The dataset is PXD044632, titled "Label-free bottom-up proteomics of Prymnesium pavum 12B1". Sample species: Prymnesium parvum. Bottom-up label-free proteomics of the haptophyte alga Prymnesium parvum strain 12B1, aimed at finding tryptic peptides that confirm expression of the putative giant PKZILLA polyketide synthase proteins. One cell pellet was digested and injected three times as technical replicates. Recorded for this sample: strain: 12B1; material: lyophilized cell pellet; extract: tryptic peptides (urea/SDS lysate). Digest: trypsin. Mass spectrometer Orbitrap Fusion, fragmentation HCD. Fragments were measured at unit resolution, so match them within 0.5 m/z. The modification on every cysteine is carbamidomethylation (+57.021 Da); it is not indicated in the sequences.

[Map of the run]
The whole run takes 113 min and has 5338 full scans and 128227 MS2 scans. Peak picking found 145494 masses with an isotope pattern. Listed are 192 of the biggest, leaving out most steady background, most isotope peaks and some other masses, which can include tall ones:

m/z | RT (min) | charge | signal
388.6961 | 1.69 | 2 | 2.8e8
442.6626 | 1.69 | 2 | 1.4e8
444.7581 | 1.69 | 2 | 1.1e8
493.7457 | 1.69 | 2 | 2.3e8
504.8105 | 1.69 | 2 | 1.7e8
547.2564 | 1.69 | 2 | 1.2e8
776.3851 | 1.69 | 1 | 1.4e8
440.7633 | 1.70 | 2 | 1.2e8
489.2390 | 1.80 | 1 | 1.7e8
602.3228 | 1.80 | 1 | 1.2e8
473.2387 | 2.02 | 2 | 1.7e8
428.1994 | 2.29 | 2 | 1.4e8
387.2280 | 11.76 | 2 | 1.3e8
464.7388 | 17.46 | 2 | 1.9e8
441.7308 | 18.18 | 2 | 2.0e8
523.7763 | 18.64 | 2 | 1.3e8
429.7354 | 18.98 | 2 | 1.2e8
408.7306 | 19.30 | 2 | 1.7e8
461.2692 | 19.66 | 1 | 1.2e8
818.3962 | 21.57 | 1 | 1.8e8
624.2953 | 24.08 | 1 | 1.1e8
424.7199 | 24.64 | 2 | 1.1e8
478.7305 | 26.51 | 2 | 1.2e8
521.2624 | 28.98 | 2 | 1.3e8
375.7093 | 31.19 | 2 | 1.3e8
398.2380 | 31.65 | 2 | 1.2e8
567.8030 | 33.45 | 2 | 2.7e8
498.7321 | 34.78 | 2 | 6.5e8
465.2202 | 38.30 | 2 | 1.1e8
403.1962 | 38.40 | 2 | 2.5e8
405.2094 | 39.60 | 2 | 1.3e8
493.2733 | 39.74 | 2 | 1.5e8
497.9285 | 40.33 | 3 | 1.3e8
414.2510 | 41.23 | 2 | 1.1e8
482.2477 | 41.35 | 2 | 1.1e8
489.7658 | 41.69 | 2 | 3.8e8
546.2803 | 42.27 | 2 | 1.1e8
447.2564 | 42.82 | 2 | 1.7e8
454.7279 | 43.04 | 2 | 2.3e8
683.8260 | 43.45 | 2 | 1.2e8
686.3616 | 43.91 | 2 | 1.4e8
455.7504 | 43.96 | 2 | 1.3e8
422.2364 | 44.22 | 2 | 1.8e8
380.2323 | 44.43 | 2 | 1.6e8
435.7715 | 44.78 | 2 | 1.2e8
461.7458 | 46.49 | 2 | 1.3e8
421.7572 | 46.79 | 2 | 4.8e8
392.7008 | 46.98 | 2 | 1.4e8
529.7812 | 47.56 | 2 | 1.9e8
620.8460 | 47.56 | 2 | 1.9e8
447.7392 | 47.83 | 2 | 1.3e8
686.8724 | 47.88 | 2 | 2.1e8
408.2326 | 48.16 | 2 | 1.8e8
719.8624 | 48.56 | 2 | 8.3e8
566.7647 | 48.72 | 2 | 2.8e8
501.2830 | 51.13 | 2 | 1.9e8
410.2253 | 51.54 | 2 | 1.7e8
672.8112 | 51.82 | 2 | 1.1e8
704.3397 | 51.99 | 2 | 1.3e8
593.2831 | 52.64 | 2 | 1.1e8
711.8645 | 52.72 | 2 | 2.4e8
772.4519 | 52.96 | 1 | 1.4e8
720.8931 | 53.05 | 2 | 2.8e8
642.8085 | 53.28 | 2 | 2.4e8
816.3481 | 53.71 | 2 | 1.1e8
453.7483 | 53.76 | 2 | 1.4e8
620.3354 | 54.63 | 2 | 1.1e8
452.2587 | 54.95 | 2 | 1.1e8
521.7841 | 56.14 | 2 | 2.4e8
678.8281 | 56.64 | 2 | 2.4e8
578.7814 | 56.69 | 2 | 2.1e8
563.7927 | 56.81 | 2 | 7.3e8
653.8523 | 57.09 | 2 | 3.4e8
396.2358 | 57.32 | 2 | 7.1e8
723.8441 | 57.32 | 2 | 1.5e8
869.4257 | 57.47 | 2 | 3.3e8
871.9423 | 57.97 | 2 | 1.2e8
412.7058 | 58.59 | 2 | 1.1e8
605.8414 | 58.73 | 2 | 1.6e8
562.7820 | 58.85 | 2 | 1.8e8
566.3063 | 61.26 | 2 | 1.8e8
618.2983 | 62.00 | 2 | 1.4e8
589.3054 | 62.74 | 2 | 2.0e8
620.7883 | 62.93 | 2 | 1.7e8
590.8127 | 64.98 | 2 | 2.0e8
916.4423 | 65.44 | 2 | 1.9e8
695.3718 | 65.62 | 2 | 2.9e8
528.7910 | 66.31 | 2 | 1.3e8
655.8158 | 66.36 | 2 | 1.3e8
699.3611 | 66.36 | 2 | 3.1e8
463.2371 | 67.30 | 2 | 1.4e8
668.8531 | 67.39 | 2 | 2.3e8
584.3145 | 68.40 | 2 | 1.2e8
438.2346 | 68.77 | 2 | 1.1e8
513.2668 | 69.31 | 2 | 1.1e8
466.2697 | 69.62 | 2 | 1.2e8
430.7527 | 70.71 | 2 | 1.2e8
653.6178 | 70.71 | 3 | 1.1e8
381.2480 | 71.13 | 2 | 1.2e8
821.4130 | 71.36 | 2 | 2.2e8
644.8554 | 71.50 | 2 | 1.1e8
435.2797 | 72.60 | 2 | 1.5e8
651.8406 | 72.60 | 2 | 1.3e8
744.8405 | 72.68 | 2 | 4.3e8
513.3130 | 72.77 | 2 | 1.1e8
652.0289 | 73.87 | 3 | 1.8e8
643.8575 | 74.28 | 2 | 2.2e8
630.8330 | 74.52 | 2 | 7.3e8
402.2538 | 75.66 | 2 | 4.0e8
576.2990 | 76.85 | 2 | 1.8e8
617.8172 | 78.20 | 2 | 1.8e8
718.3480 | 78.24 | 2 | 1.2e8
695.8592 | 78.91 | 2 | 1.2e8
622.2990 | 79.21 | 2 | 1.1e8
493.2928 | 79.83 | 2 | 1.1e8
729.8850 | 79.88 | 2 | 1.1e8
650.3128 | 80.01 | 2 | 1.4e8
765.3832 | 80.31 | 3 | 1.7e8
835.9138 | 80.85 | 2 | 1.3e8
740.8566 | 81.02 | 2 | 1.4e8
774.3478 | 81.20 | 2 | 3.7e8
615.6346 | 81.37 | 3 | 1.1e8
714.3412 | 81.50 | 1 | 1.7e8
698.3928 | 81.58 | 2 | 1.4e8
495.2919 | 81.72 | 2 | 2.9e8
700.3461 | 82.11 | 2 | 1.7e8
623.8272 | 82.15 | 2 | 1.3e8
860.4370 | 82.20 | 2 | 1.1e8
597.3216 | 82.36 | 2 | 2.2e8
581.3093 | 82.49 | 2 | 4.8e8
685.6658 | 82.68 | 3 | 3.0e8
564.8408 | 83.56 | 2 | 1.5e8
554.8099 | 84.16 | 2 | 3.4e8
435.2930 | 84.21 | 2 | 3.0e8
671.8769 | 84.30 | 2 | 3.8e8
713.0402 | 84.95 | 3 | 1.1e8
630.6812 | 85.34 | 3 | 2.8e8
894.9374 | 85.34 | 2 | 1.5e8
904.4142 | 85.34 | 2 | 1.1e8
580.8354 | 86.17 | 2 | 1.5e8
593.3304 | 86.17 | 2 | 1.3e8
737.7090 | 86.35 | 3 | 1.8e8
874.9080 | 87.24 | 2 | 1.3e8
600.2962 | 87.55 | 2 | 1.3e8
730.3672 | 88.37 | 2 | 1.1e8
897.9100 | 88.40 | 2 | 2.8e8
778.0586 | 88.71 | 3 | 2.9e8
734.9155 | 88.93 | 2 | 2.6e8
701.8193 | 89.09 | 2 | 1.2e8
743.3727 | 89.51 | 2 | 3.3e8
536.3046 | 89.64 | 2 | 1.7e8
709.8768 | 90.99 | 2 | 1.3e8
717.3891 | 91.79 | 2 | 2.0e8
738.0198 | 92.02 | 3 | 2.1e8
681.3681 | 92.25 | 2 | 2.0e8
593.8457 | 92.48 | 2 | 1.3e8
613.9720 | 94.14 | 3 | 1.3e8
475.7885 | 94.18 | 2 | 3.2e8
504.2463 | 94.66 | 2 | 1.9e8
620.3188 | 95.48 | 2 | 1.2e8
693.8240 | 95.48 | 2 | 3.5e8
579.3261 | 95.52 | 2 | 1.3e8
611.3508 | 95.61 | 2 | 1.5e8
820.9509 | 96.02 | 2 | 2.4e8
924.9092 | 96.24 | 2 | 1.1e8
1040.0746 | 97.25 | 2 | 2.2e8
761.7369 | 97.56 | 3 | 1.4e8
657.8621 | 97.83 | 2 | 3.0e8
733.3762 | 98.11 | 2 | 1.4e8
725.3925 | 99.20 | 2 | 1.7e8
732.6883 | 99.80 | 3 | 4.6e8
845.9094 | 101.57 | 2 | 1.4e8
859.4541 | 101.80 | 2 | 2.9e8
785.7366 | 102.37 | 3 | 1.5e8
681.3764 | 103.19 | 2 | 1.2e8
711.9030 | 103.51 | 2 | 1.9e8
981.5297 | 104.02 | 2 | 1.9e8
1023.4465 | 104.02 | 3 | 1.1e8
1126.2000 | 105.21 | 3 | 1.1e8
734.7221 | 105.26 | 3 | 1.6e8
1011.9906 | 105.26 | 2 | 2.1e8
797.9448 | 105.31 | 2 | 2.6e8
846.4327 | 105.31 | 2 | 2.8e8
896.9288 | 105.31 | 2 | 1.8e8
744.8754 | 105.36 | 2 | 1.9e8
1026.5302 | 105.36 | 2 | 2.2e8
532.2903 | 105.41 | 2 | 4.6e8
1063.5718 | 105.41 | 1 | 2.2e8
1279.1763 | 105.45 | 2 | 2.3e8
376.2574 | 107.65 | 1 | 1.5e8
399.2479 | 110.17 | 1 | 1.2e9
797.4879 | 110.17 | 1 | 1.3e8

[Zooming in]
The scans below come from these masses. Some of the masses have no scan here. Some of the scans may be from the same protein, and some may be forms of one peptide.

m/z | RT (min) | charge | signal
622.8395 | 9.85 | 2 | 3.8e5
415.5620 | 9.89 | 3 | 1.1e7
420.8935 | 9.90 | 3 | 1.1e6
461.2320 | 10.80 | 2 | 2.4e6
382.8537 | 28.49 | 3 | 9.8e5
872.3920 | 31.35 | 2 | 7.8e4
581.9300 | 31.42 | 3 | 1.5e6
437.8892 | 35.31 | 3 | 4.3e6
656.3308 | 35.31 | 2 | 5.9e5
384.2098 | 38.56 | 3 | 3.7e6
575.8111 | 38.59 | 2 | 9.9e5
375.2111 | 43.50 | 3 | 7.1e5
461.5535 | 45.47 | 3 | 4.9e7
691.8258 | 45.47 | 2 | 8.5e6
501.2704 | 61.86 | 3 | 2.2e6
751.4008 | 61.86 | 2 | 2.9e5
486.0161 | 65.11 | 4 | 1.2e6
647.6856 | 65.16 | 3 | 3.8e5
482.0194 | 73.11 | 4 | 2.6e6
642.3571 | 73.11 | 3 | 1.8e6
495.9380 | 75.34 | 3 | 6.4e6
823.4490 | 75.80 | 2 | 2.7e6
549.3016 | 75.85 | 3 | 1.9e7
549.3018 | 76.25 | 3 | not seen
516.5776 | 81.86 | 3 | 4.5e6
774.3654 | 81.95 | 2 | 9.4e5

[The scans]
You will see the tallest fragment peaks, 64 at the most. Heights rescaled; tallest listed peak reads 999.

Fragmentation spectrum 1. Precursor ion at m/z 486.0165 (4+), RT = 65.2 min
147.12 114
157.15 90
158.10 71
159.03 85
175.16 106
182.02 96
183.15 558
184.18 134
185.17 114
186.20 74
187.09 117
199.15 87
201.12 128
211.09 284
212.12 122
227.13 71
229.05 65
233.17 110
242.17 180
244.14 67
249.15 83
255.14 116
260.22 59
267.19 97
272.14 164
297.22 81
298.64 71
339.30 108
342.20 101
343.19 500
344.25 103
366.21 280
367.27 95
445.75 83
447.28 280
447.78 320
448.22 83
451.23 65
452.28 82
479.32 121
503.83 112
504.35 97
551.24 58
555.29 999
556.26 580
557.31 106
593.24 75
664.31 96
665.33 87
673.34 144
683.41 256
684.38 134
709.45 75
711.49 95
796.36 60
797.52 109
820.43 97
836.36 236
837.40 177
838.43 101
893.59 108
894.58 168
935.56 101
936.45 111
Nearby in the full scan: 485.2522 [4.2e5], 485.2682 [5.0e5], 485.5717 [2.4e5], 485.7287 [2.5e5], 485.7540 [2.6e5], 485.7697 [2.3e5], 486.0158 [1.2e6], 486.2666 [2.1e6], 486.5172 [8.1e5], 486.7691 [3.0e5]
Fragment matches:
175.16 → y1
272.14 → y2
343.19 → y3
555.29 → y5
683.41 → y6
342.20 → y6^2
796.36 → y7
893.59 → y8
447.28 → y8^2
503.83 → y9^2
229.05 → b2
366.21 → b3
479.32 → b4
593.24 → b5
297.22 → b5^2
664.31 → b6
836.36 → b8
935.56 → b9
157.15 → y1-18
255.14 → y2-17
211.09 → b2-18
201.12 → a2
451.23 → a4
367.27 → b3 13C
684.38 → y6 13C
First choice: VEHINADGVLPLKPDAPR (prob. 99%)

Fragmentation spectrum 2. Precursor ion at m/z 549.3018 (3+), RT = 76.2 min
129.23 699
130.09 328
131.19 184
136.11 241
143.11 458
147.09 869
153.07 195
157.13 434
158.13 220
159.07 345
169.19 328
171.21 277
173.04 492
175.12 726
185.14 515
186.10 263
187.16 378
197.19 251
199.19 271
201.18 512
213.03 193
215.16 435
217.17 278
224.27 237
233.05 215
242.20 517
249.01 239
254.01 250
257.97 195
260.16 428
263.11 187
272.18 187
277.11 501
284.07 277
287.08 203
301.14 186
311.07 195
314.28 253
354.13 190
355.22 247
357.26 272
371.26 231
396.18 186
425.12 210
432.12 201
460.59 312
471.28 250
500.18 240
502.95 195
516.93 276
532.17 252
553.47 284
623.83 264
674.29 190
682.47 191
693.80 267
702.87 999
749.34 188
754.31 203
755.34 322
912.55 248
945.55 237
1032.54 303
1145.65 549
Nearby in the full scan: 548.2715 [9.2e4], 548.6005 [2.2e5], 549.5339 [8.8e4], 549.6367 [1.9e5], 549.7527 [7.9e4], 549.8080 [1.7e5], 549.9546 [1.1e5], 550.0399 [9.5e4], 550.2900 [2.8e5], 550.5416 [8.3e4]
Fragment matches:
147.09 → y1
260.16 → y2
1032.54 → y9
516.93 → y9^2
1145.65 → y10
623.83 → y11^2
674.29 → y12^2
702.87 → y13^2
242.20 → b3
371.26 → y3-18
129.23 → b2 or y1-18
693.80 → b14^2 or y13-18^2
945.55 → y8 or b10
First choice: AGLGTTLSDEKLAELK (prob. 99%)

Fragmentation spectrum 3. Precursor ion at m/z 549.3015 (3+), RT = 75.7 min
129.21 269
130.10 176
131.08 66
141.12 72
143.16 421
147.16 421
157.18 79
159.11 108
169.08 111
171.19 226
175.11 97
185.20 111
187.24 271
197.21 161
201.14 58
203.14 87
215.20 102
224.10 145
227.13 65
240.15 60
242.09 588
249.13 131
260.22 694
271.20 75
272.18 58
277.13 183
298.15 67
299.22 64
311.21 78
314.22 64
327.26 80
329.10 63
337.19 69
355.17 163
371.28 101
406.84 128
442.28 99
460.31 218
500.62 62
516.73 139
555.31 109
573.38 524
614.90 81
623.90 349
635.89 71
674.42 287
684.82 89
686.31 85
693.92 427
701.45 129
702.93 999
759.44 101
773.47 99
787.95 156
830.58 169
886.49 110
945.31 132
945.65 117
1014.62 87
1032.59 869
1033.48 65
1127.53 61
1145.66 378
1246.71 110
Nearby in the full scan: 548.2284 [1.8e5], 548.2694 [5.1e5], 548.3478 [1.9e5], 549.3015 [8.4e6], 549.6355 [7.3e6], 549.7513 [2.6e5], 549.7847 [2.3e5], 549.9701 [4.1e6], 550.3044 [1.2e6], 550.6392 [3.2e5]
The same precursor as scan 2. The peaks in common include scan 2's y1, y2, y9, y9^2, y10, y11^2, y12^2 and y13^2.
Fragment matches:
147.16 → y1
260.22 → y2
460.31 → y4
573.38 → y5
830.58 → y7
1032.59 → y9
516.73 → y9^2
1145.66 → y10
1246.71 → y11
623.90 → y11^2
674.42 → y12^2
702.93 → y13^2
759.44 → y14^2
787.95 → y15^2
242.09 → b3
299.22 → b4
693.92 → b14^2
371.28 → y3-18
442.28 → y4-18
555.31 → y5-18
614.90 → y11-18^2
224.10 → b3-18
271.20 → a4
129.21 → b2 or y1-18
701.45 → y6 or b8
945.65 → y8 or b10
1033.48 → y9 13C
First choice: AGLGTTLSDEKLAELK (prob. 99%)

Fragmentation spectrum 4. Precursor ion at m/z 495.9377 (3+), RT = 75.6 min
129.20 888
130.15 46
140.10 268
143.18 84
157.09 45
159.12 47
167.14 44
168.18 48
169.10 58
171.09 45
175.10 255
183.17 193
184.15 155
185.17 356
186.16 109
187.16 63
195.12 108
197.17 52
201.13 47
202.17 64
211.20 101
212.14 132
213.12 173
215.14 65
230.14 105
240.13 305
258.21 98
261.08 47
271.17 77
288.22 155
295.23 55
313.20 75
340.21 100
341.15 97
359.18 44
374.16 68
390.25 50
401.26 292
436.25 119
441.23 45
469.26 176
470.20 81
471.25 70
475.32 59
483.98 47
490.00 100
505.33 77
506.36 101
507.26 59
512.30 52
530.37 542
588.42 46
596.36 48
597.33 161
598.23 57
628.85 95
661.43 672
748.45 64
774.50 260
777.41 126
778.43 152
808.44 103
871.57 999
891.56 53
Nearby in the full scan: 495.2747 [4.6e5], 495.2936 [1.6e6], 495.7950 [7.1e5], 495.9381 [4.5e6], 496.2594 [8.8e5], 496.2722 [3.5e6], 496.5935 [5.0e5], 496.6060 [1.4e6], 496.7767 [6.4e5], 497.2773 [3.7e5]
Fragment matches:
175.10 → y1
288.22 → y2
401.26 → y3
530.37 → y4
661.43 → y5
774.50 → y6
871.57 → y7
436.25 → y7^2
628.85 → y11^2
230.14 → b2
157.09 → y1-18
271.17 → y2-17
512.30 → y4-18
212.14 → b2-18
213.12 → b2-17
340.21 → b4-18
469.26 → b5-18
597.33 → b6-18
808.44 → b8-17
202.17 → a2
490.00 → parent-18^3
598.23 → b6-18 13C
First choice: QTGAEKPLMEILR (prob. 99%)

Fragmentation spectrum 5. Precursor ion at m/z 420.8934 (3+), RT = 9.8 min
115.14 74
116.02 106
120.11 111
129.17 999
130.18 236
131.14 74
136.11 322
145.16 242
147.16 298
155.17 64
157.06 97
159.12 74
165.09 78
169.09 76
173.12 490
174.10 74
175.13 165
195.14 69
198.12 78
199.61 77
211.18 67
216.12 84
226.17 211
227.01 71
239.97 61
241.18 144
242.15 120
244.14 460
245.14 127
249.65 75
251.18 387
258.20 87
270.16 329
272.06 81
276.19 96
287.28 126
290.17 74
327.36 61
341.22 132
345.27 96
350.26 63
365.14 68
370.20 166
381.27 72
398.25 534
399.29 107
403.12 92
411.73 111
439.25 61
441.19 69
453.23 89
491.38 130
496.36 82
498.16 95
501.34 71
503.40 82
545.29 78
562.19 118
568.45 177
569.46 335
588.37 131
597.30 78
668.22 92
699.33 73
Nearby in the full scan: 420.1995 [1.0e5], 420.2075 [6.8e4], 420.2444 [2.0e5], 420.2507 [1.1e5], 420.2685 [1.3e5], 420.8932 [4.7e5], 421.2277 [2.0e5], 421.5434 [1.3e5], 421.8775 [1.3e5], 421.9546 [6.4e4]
Fragment matches:
147.16 → y1
244.14 → y2
501.34 → y4
251.18 → y4^2
588.37 → y5
496.36 → y8^2
270.16 → b2
398.25 → b3
199.61 → b3^2
545.29 → b4
226.17 → y2-18
699.33 → y6-17
370.20 → a3
129.17 → a1 or y1-18
399.29 → b3 13C
First choice: RLQM(+15.99)QSEKPK (prob. 99%)

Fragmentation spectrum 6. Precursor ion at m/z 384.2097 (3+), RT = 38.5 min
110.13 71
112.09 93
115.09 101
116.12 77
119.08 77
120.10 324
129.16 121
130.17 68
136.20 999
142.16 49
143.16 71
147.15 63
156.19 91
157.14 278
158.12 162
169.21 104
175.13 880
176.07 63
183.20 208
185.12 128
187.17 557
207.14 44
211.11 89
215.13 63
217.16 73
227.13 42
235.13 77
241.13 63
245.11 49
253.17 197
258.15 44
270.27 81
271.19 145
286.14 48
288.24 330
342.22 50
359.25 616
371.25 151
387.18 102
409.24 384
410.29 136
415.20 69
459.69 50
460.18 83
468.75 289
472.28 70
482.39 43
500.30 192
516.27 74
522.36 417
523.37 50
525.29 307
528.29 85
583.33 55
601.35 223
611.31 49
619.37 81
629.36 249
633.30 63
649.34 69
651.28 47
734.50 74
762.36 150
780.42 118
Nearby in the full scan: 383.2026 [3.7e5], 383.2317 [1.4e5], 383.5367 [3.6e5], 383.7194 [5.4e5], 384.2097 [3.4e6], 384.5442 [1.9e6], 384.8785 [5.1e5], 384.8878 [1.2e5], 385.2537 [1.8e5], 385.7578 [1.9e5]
Fragment matches:
175.13 → y1
288.24 → y2
359.25 → y3
522.36 → y4
651.28 → y5
780.42 → y6
468.75 → y7^2
525.29 → y8^2
215.13 → b2
371.25 → b3
500.30 → b4
629.36 → b5
157.14 → y1-18
270.27 → y2-18
271.19 → y2-17
342.22 → y3-17
762.36 → y6-18
611.31 → b5-18
187.17 → a2
136.20 → imm(Y)
523.37 → y4 13C
First choice: TLREEYAIR (prob. 99%)

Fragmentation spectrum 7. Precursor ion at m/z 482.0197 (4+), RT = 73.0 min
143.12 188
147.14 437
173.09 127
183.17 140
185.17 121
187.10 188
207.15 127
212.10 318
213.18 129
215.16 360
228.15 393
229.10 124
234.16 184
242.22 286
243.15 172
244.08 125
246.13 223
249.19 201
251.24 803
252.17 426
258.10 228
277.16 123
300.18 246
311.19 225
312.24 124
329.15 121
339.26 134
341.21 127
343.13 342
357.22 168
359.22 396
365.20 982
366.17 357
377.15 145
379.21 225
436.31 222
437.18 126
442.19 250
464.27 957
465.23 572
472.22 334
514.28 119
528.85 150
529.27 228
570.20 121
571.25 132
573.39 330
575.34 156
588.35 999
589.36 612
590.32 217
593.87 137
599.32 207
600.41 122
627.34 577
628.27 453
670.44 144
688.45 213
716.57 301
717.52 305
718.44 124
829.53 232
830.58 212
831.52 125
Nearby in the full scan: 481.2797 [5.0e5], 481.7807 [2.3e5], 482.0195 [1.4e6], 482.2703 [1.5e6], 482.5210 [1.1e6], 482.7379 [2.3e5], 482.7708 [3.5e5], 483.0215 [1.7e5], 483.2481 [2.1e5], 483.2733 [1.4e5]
Fragment matches:
147.14 → y1
377.15 → y3
588.35 → y5
716.57 → y6
829.53 → y7
528.85 → y10^2
251.24 → b2
365.20 → b3
183.17 → b3^2
464.27 → b4
627.34 → b5
228.15 → y2-18
359.22 → y3-18
436.31 → a4
246.13 → y2 or y4^2
First choice: LHNVYLEGAVLKPNMVK (prob. 99%)

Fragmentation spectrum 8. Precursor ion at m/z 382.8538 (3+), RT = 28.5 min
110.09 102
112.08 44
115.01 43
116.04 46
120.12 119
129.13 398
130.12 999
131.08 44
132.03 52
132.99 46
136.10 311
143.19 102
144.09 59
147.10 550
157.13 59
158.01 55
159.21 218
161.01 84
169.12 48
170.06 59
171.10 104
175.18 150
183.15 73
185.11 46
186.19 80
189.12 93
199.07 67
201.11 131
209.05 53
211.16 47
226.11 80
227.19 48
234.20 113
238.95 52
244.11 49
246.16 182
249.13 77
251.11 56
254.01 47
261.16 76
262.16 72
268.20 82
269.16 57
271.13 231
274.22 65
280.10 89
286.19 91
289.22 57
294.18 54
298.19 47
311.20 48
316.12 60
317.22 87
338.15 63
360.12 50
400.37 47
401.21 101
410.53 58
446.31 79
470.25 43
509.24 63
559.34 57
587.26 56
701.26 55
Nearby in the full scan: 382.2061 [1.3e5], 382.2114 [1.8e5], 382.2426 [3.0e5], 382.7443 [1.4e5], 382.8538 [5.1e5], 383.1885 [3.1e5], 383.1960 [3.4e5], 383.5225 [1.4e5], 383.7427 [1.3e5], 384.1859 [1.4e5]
Fragment matches:
147.10 → y1
246.16 → y2
317.22 → y3
446.31 → y4
509.24 → y8^2
286.19 → b2
401.21 → b3
201.11 → b3^2
587.26 → b4
294.18 → b4^2
701.26 → b5
129.13 → y1-18
130.12 → y1-17
268.20 → b2-18
159.21 → imm(W)
First choice: ERDWNEAVK (prob. 99%)

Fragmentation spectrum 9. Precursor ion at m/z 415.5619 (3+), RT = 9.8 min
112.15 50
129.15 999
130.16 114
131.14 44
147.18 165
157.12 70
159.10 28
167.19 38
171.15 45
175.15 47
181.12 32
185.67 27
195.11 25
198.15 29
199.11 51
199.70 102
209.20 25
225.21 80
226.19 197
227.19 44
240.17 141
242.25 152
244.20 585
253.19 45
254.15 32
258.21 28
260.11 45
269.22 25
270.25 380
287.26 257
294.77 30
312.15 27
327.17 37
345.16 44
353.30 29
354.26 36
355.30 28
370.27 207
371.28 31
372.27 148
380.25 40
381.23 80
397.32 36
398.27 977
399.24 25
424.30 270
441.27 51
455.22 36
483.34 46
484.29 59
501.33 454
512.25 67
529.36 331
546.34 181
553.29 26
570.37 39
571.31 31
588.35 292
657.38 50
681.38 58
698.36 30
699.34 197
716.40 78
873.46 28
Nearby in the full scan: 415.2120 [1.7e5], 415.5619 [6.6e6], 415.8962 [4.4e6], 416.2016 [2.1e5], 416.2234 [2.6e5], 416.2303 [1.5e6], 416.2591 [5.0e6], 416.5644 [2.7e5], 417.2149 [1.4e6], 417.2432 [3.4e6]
Relative to scan 5, the neutral mass is about 15.99 Da lighter. The peaks in common include scan 5's b2, b3, b3^2, y1, y2, y4 and y5. Moved by the same mass: that scan's b4 to 529.36.
Fragment matches:
147.18 → y1
244.20 → y2
372.27 → y3
501.33 → y4
588.35 → y5
294.77 → y5^2
716.40 → y6
424.30 → y7^2
270.25 → b2
398.27 → b3
199.70 → b3^2
529.36 → b4
657.38 → b5
873.46 → b7
226.19 → y2-18
354.26 → y3-18
483.34 → y4-18
484.29 → y4-17
570.37 → y5-18
253.19 → b2-17
380.25 → b3-18
381.23 → b3-17
512.25 → b4-17
242.25 → a2
370.27 → a3
129.15 → a1 or y1-18
399.24 → b3 13C
First choice: RLQMQSEKPK (prob. 99%)

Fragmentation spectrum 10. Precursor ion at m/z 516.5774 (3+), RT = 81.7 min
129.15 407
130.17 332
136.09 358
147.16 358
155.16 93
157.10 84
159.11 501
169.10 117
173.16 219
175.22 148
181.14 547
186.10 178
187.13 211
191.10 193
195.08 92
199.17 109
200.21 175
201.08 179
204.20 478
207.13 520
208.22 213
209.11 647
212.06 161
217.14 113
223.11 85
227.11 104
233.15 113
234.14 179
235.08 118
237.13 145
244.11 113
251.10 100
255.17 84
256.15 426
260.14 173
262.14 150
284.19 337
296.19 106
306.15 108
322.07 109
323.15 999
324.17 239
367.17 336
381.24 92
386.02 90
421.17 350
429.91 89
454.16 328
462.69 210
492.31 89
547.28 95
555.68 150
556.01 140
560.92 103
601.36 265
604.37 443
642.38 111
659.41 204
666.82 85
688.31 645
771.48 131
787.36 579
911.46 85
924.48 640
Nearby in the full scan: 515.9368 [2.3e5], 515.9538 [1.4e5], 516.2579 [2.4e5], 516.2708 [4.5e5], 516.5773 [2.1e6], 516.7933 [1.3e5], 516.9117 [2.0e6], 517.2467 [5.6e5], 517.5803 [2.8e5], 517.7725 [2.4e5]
Fragment matches:
147.16 → y1
204.20 → y2
367.17 → y3
454.16 → y4
601.36 → y5
688.31 → y6
787.36 → y7
924.48 → y8
462.69 → y8^2
555.68 → y9^2
604.37 → y10^2
227.11 → b2
381.24 → b6^2
129.15 → y1-18
186.10 → y2-18
187.13 → y2-17
209.11 → b2-18
323.15 → b3-18
421.17 → b4-17
199.17 → a2
136.09 → imm(Y)
159.11 → imm(W)
First choice: EPNPWHVSFSYGK (prob. 99%)

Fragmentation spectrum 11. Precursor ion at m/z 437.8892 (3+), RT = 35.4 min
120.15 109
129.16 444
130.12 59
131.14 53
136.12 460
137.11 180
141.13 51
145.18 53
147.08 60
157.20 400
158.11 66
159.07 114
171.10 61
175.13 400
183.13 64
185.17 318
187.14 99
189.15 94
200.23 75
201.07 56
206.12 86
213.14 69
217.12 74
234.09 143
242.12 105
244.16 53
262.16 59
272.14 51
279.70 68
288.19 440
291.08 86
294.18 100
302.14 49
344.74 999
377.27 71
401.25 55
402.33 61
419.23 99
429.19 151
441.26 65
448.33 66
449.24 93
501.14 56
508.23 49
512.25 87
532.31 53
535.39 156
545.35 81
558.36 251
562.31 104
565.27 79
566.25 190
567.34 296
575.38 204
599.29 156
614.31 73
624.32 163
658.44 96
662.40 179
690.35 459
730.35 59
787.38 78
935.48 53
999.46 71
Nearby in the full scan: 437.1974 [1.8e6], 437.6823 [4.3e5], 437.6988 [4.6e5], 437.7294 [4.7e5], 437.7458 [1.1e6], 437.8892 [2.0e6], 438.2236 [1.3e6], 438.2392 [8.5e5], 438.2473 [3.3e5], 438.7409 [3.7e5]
Fragment matches:
147.08 → y1
294.18 → y2
441.26 → y3
512.25 → y4
599.29 → y5
999.46 → y9
185.17 → b2
614.31 → b6
129.16 → y1-18
157.20 → a2 or b3^2
120.15 → imm(F)
First choice: IAKDEGVSAM(+15.99)FK (prob. 90%)

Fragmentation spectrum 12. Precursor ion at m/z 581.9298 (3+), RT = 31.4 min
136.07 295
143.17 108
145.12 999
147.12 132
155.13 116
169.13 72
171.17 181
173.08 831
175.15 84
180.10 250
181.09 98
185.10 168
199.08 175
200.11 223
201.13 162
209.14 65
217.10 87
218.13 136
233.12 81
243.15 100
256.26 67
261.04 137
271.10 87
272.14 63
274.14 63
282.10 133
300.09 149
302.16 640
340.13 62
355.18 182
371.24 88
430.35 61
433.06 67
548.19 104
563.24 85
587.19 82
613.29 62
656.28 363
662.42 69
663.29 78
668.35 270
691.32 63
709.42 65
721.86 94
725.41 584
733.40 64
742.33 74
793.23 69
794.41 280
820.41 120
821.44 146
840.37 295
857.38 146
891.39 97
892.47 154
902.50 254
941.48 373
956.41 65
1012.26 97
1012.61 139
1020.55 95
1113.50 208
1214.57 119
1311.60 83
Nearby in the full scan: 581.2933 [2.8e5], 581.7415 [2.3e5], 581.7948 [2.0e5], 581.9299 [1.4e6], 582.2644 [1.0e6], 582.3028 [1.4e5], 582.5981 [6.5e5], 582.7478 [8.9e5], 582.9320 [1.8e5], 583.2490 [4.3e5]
Fragment matches:
147.12 → y1
218.13 → y2
355.18 → y3
668.35 → y6
725.41 → y7
840.37 → y8
941.48 → y9
1012.61 → y10
1113.50 → y11
1214.57 → y12
1311.60 → y13
656.28 → y13^2
721.86 → y14^2
173.08 → b2
302.16 → b3
433.06 → b4
217.10 → b4^2
587.19 → b12^2
200.11 → y2-18
155.13 → b2-18
613.29 → b6-18
145.12 → a2
274.14 → a3
First choice: TAEMPTTATDGPSEHAK (prob. 99%)

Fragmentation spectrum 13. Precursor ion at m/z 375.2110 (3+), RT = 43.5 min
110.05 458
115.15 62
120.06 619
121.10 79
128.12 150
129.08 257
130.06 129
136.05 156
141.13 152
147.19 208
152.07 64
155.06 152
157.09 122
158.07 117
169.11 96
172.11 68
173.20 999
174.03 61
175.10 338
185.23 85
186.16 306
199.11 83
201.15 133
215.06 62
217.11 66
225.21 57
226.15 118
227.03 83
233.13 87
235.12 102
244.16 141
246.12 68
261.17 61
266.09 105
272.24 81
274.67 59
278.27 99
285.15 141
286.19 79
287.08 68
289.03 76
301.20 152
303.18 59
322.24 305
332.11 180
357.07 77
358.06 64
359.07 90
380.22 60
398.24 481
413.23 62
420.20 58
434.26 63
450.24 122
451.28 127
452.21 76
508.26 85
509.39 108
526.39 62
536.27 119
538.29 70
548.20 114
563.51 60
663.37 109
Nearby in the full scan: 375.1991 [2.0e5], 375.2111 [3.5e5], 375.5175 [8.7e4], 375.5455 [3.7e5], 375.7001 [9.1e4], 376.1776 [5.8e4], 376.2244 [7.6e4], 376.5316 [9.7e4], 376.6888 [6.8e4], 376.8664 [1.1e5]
Fragment matches:
147.19 → y1
244.16 → y2
301.20 → y3
398.24 → y4
526.39 → y5
663.37 → y6
332.11 → y6^2
201.15 → b2
129.08 → y1-18
226.15 → y2-18
380.22 → y4-18
173.20 → a2
110.05 → imm(H)
120.06 → imm(F)
First choice: SILFHQPGPK (prob. 99%)

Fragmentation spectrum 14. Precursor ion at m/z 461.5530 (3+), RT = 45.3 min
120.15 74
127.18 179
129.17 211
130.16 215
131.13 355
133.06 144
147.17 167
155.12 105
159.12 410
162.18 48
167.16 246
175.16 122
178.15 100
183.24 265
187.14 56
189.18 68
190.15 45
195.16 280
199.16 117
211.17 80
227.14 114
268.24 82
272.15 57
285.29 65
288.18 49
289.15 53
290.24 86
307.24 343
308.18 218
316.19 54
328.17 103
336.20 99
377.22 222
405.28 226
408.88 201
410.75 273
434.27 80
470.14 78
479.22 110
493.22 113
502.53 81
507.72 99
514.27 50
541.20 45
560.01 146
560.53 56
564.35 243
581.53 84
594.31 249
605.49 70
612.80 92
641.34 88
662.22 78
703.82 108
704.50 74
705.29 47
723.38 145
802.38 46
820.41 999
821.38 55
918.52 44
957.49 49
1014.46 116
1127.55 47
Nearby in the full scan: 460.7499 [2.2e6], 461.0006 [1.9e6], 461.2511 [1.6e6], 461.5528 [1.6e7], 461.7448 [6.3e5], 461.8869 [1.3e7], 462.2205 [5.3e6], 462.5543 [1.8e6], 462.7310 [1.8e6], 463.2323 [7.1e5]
Fragment matches:
147.17 → y1
307.24 → y2
493.22 → y3
594.31 → y4
723.38 → y5
820.41 → y6
410.75 → y6^2
957.49 → y7
479.22 → y7^2
1014.46 → y8
507.72 → y8^2
1127.55 → y9
564.35 → y9^2
612.80 → y10^2
641.34 → y11^2
129.17 → y1-18
130.16 → y1-17
289.15 → y2-18
290.24 → y2-17
802.38 → y6-18
131.13 → a2
821.38 → y6 13C
First choice: TGPLGHPETWCK (prob. 99%)

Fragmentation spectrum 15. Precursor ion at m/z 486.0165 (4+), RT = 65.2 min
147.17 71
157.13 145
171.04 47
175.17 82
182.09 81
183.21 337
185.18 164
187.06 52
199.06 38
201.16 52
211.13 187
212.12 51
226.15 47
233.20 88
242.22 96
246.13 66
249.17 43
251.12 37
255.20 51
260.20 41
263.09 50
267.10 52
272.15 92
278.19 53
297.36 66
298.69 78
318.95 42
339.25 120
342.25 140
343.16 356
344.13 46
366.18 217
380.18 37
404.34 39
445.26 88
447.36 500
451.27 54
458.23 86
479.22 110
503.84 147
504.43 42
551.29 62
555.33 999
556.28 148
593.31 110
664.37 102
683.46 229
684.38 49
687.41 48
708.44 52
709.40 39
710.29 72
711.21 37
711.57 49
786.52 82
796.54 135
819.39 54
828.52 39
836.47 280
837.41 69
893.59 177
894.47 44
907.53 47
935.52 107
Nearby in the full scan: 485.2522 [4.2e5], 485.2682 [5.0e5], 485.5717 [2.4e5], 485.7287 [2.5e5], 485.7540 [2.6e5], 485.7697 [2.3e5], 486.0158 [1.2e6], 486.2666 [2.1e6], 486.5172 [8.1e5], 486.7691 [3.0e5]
The same precursor as scan 1 and at about the same time. Recurring here: scan 1's y3, y5, y6, y6^2, y7, y8, y8^2 and y9^2.
Fragment matches:
175.17 → y1
272.15 → y2
343.16 → y3
458.23 → y4
555.33 → y5
278.19 → y5^2
683.46 → y6
342.25 → y6^2
796.54 → y7
893.59 → y8
447.36 → y8^2
503.84 → y9^2
366.18 → b3
479.22 → b4
593.31 → b5
664.37 → b6
836.47 → b8
935.52 → b9
157.13 → y1-18
255.20 → y2-17
211.13 → b2-18
819.39 → b8-17
201.16 → a2
451.27 → a4
556.28 → y5 13C
684.38 → y6 13C
837.41 → b8 13C
894.47 → y8 13C
First choice: VEHINADGVLPLKPDAPR (prob. 99%)

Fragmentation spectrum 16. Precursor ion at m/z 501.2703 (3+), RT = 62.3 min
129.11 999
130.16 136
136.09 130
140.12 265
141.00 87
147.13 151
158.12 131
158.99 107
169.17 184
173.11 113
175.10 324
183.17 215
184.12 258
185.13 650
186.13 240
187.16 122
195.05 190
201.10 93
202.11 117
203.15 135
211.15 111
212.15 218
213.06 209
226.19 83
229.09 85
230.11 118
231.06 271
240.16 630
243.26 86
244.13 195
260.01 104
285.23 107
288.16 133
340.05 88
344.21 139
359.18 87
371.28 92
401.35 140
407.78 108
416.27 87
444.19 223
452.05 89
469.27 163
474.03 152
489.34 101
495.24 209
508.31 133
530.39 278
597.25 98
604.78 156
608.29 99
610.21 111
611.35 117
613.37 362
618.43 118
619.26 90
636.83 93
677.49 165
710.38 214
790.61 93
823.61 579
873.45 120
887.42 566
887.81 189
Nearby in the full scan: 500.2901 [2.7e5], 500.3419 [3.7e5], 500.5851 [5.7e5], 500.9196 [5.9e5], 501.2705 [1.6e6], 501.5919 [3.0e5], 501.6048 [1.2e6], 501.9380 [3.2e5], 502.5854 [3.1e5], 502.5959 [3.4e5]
Compared with scan 4, this peptide measures about 16.00 Da heavier. Shared peaks include that scan's b2, y1, y2, y3 and y4. Shifted by that mass, divided by the ion's charge: that scan's y5 to 677.49, y6 to 790.61, y7 to 887.42, y11^2 to 636.83.
Fragment matches:
175.10 → y1
288.16 → y2
401.35 → y3
530.39 → y4
677.49 → y5
790.61 → y6
887.42 → y7
508.31 → y8^2
636.83 → y11^2
230.11 → b2
212.15 → b2-18
469.27 → b5-18
202.11 → a2
608.29 → y10^2 or b11^2
First choice: QTGAEKPLM(+15.99)EILR (prob. 99%)

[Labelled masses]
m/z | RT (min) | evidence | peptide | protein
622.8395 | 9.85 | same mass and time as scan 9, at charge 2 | RLQMQSEKPK | ADP/ATP translocase (E6Y2P6)
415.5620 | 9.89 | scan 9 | RLQMQSEKPK | ADP/ATP translocase (E6Y2P6)
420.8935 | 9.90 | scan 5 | RLQM(+15.99)QSEKPK | ADP/ATP translocase (E6Y2P6)
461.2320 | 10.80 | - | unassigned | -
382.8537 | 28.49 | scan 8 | ERDWNEAVK | Uncharacterized protein (A0AB34J1R2)
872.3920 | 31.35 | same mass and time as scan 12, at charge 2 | TAEMPTTATDGPSEHAK | Ciliary microtubule inner protein 2A-C-like domain-containing protein (A0AB34JB08)
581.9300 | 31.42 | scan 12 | TAEMPTTATDGPSEHAK | Ciliary microtubule inner protein 2A-C-like domain-containing protein (A0AB34JB08)
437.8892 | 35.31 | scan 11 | IAKDEGVSAM(+15.99)FK | ADP/ATP translocase (E6Y2P6)
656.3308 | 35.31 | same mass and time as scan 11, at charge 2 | IAKDEGVSAM(+15.99)FK | ADP/ATP translocase (E6Y2P6)
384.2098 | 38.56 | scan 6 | TLREEYAIR | Uncharacterized protein (A0AB34J1R2)
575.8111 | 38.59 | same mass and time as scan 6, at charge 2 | TLREEYAIR | Uncharacterized protein (A0AB34J1R2)
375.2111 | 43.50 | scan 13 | SILFHQPGPK | Cilia-and flagella-associated protein 96 (A0AB34JRN5)
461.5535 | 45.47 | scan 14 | TGPLGHPETWCK | fructose-bisphosphate aldolase (A0AB34IAX9)
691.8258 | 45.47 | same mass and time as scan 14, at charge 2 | TGPLGHPETWCK | fructose-bisphosphate aldolase (A0AB34IAX9)
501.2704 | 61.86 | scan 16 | QTGAEKPLM(+15.99)EILR | Uncharacterized protein (A0AB34J6U4)
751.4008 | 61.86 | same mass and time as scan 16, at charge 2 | QTGAEKPLM(+15.99)EILR | Uncharacterized protein (A0AB34J6U4)
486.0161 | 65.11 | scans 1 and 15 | VEHINADGVLPLKPDAPR | Ciliary microtubule inner protein 2A-C-like domain-containing protein (A0AB34JB08)
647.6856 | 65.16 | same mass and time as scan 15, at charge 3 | VEHINADGVLPLKPDAPR | Ciliary microtubule inner protein 2A-C-like domain-containing protein (A0AB34JB08)
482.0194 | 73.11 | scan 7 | LHNVYLEGAVLKPNMVK | fructose-bisphosphate aldolase (A0AB34IAX9)
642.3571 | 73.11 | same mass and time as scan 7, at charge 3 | LHNVYLEGAVLKPNMVK | fructose-bisphosphate aldolase (A0AB34IAX9)
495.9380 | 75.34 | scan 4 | QTGAEKPLMEILR | Uncharacterized protein (A0AB34J6U4)
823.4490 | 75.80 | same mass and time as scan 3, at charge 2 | AGLGTTLSDEKLAELK | fructose-bisphosphate aldolase (A0AB34IAX9)
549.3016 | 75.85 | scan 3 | AGLGTTLSDEKLAELK | fructose-bisphosphate aldolase (A0AB34IAX9)
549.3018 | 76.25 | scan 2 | AGLGTTLSDEKLAELK | fructose-bisphosphate aldolase (A0AB34IAX9)
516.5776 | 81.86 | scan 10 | EPNPWHVSFSYGK | fructose-bisphosphate aldolase (A0AB34IAX9)
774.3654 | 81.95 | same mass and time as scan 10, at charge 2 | EPNPWHVSFSYGK | fructose-bisphosphate aldolase (A0AB34IAX9)

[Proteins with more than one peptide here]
- Scans 1, 12 and 15: 2 peptides of Ciliary microtubule inner protein 2A-C-like domain-containing protein (AB1Y20_002407, A0AB34JB08). These scans cover residues 271-288 and 292-308 of its 557 residues.
- Scans 2, 3, 7, 10 and 14: 4 peptides of fructose-bisphosphate aldolase (AB1Y20_017193, A0AB34IAX9). These scans cover residues 6-21, 128-139, 234-250 and 309-321 of its 381 residues.
- Scans 5, 9 and 11: 2 peptides of ADP/ATP translocase (E6Y2P6). These scans cover residues 302-311 and 326-337 of its 365 residues.
- Scans 6 and 8: 2 peptides of Uncharacterized protein (AB1Y20_005918, A0AB34J1R2). These scans cover residues 197-205 and 234-242 of its 270 residues.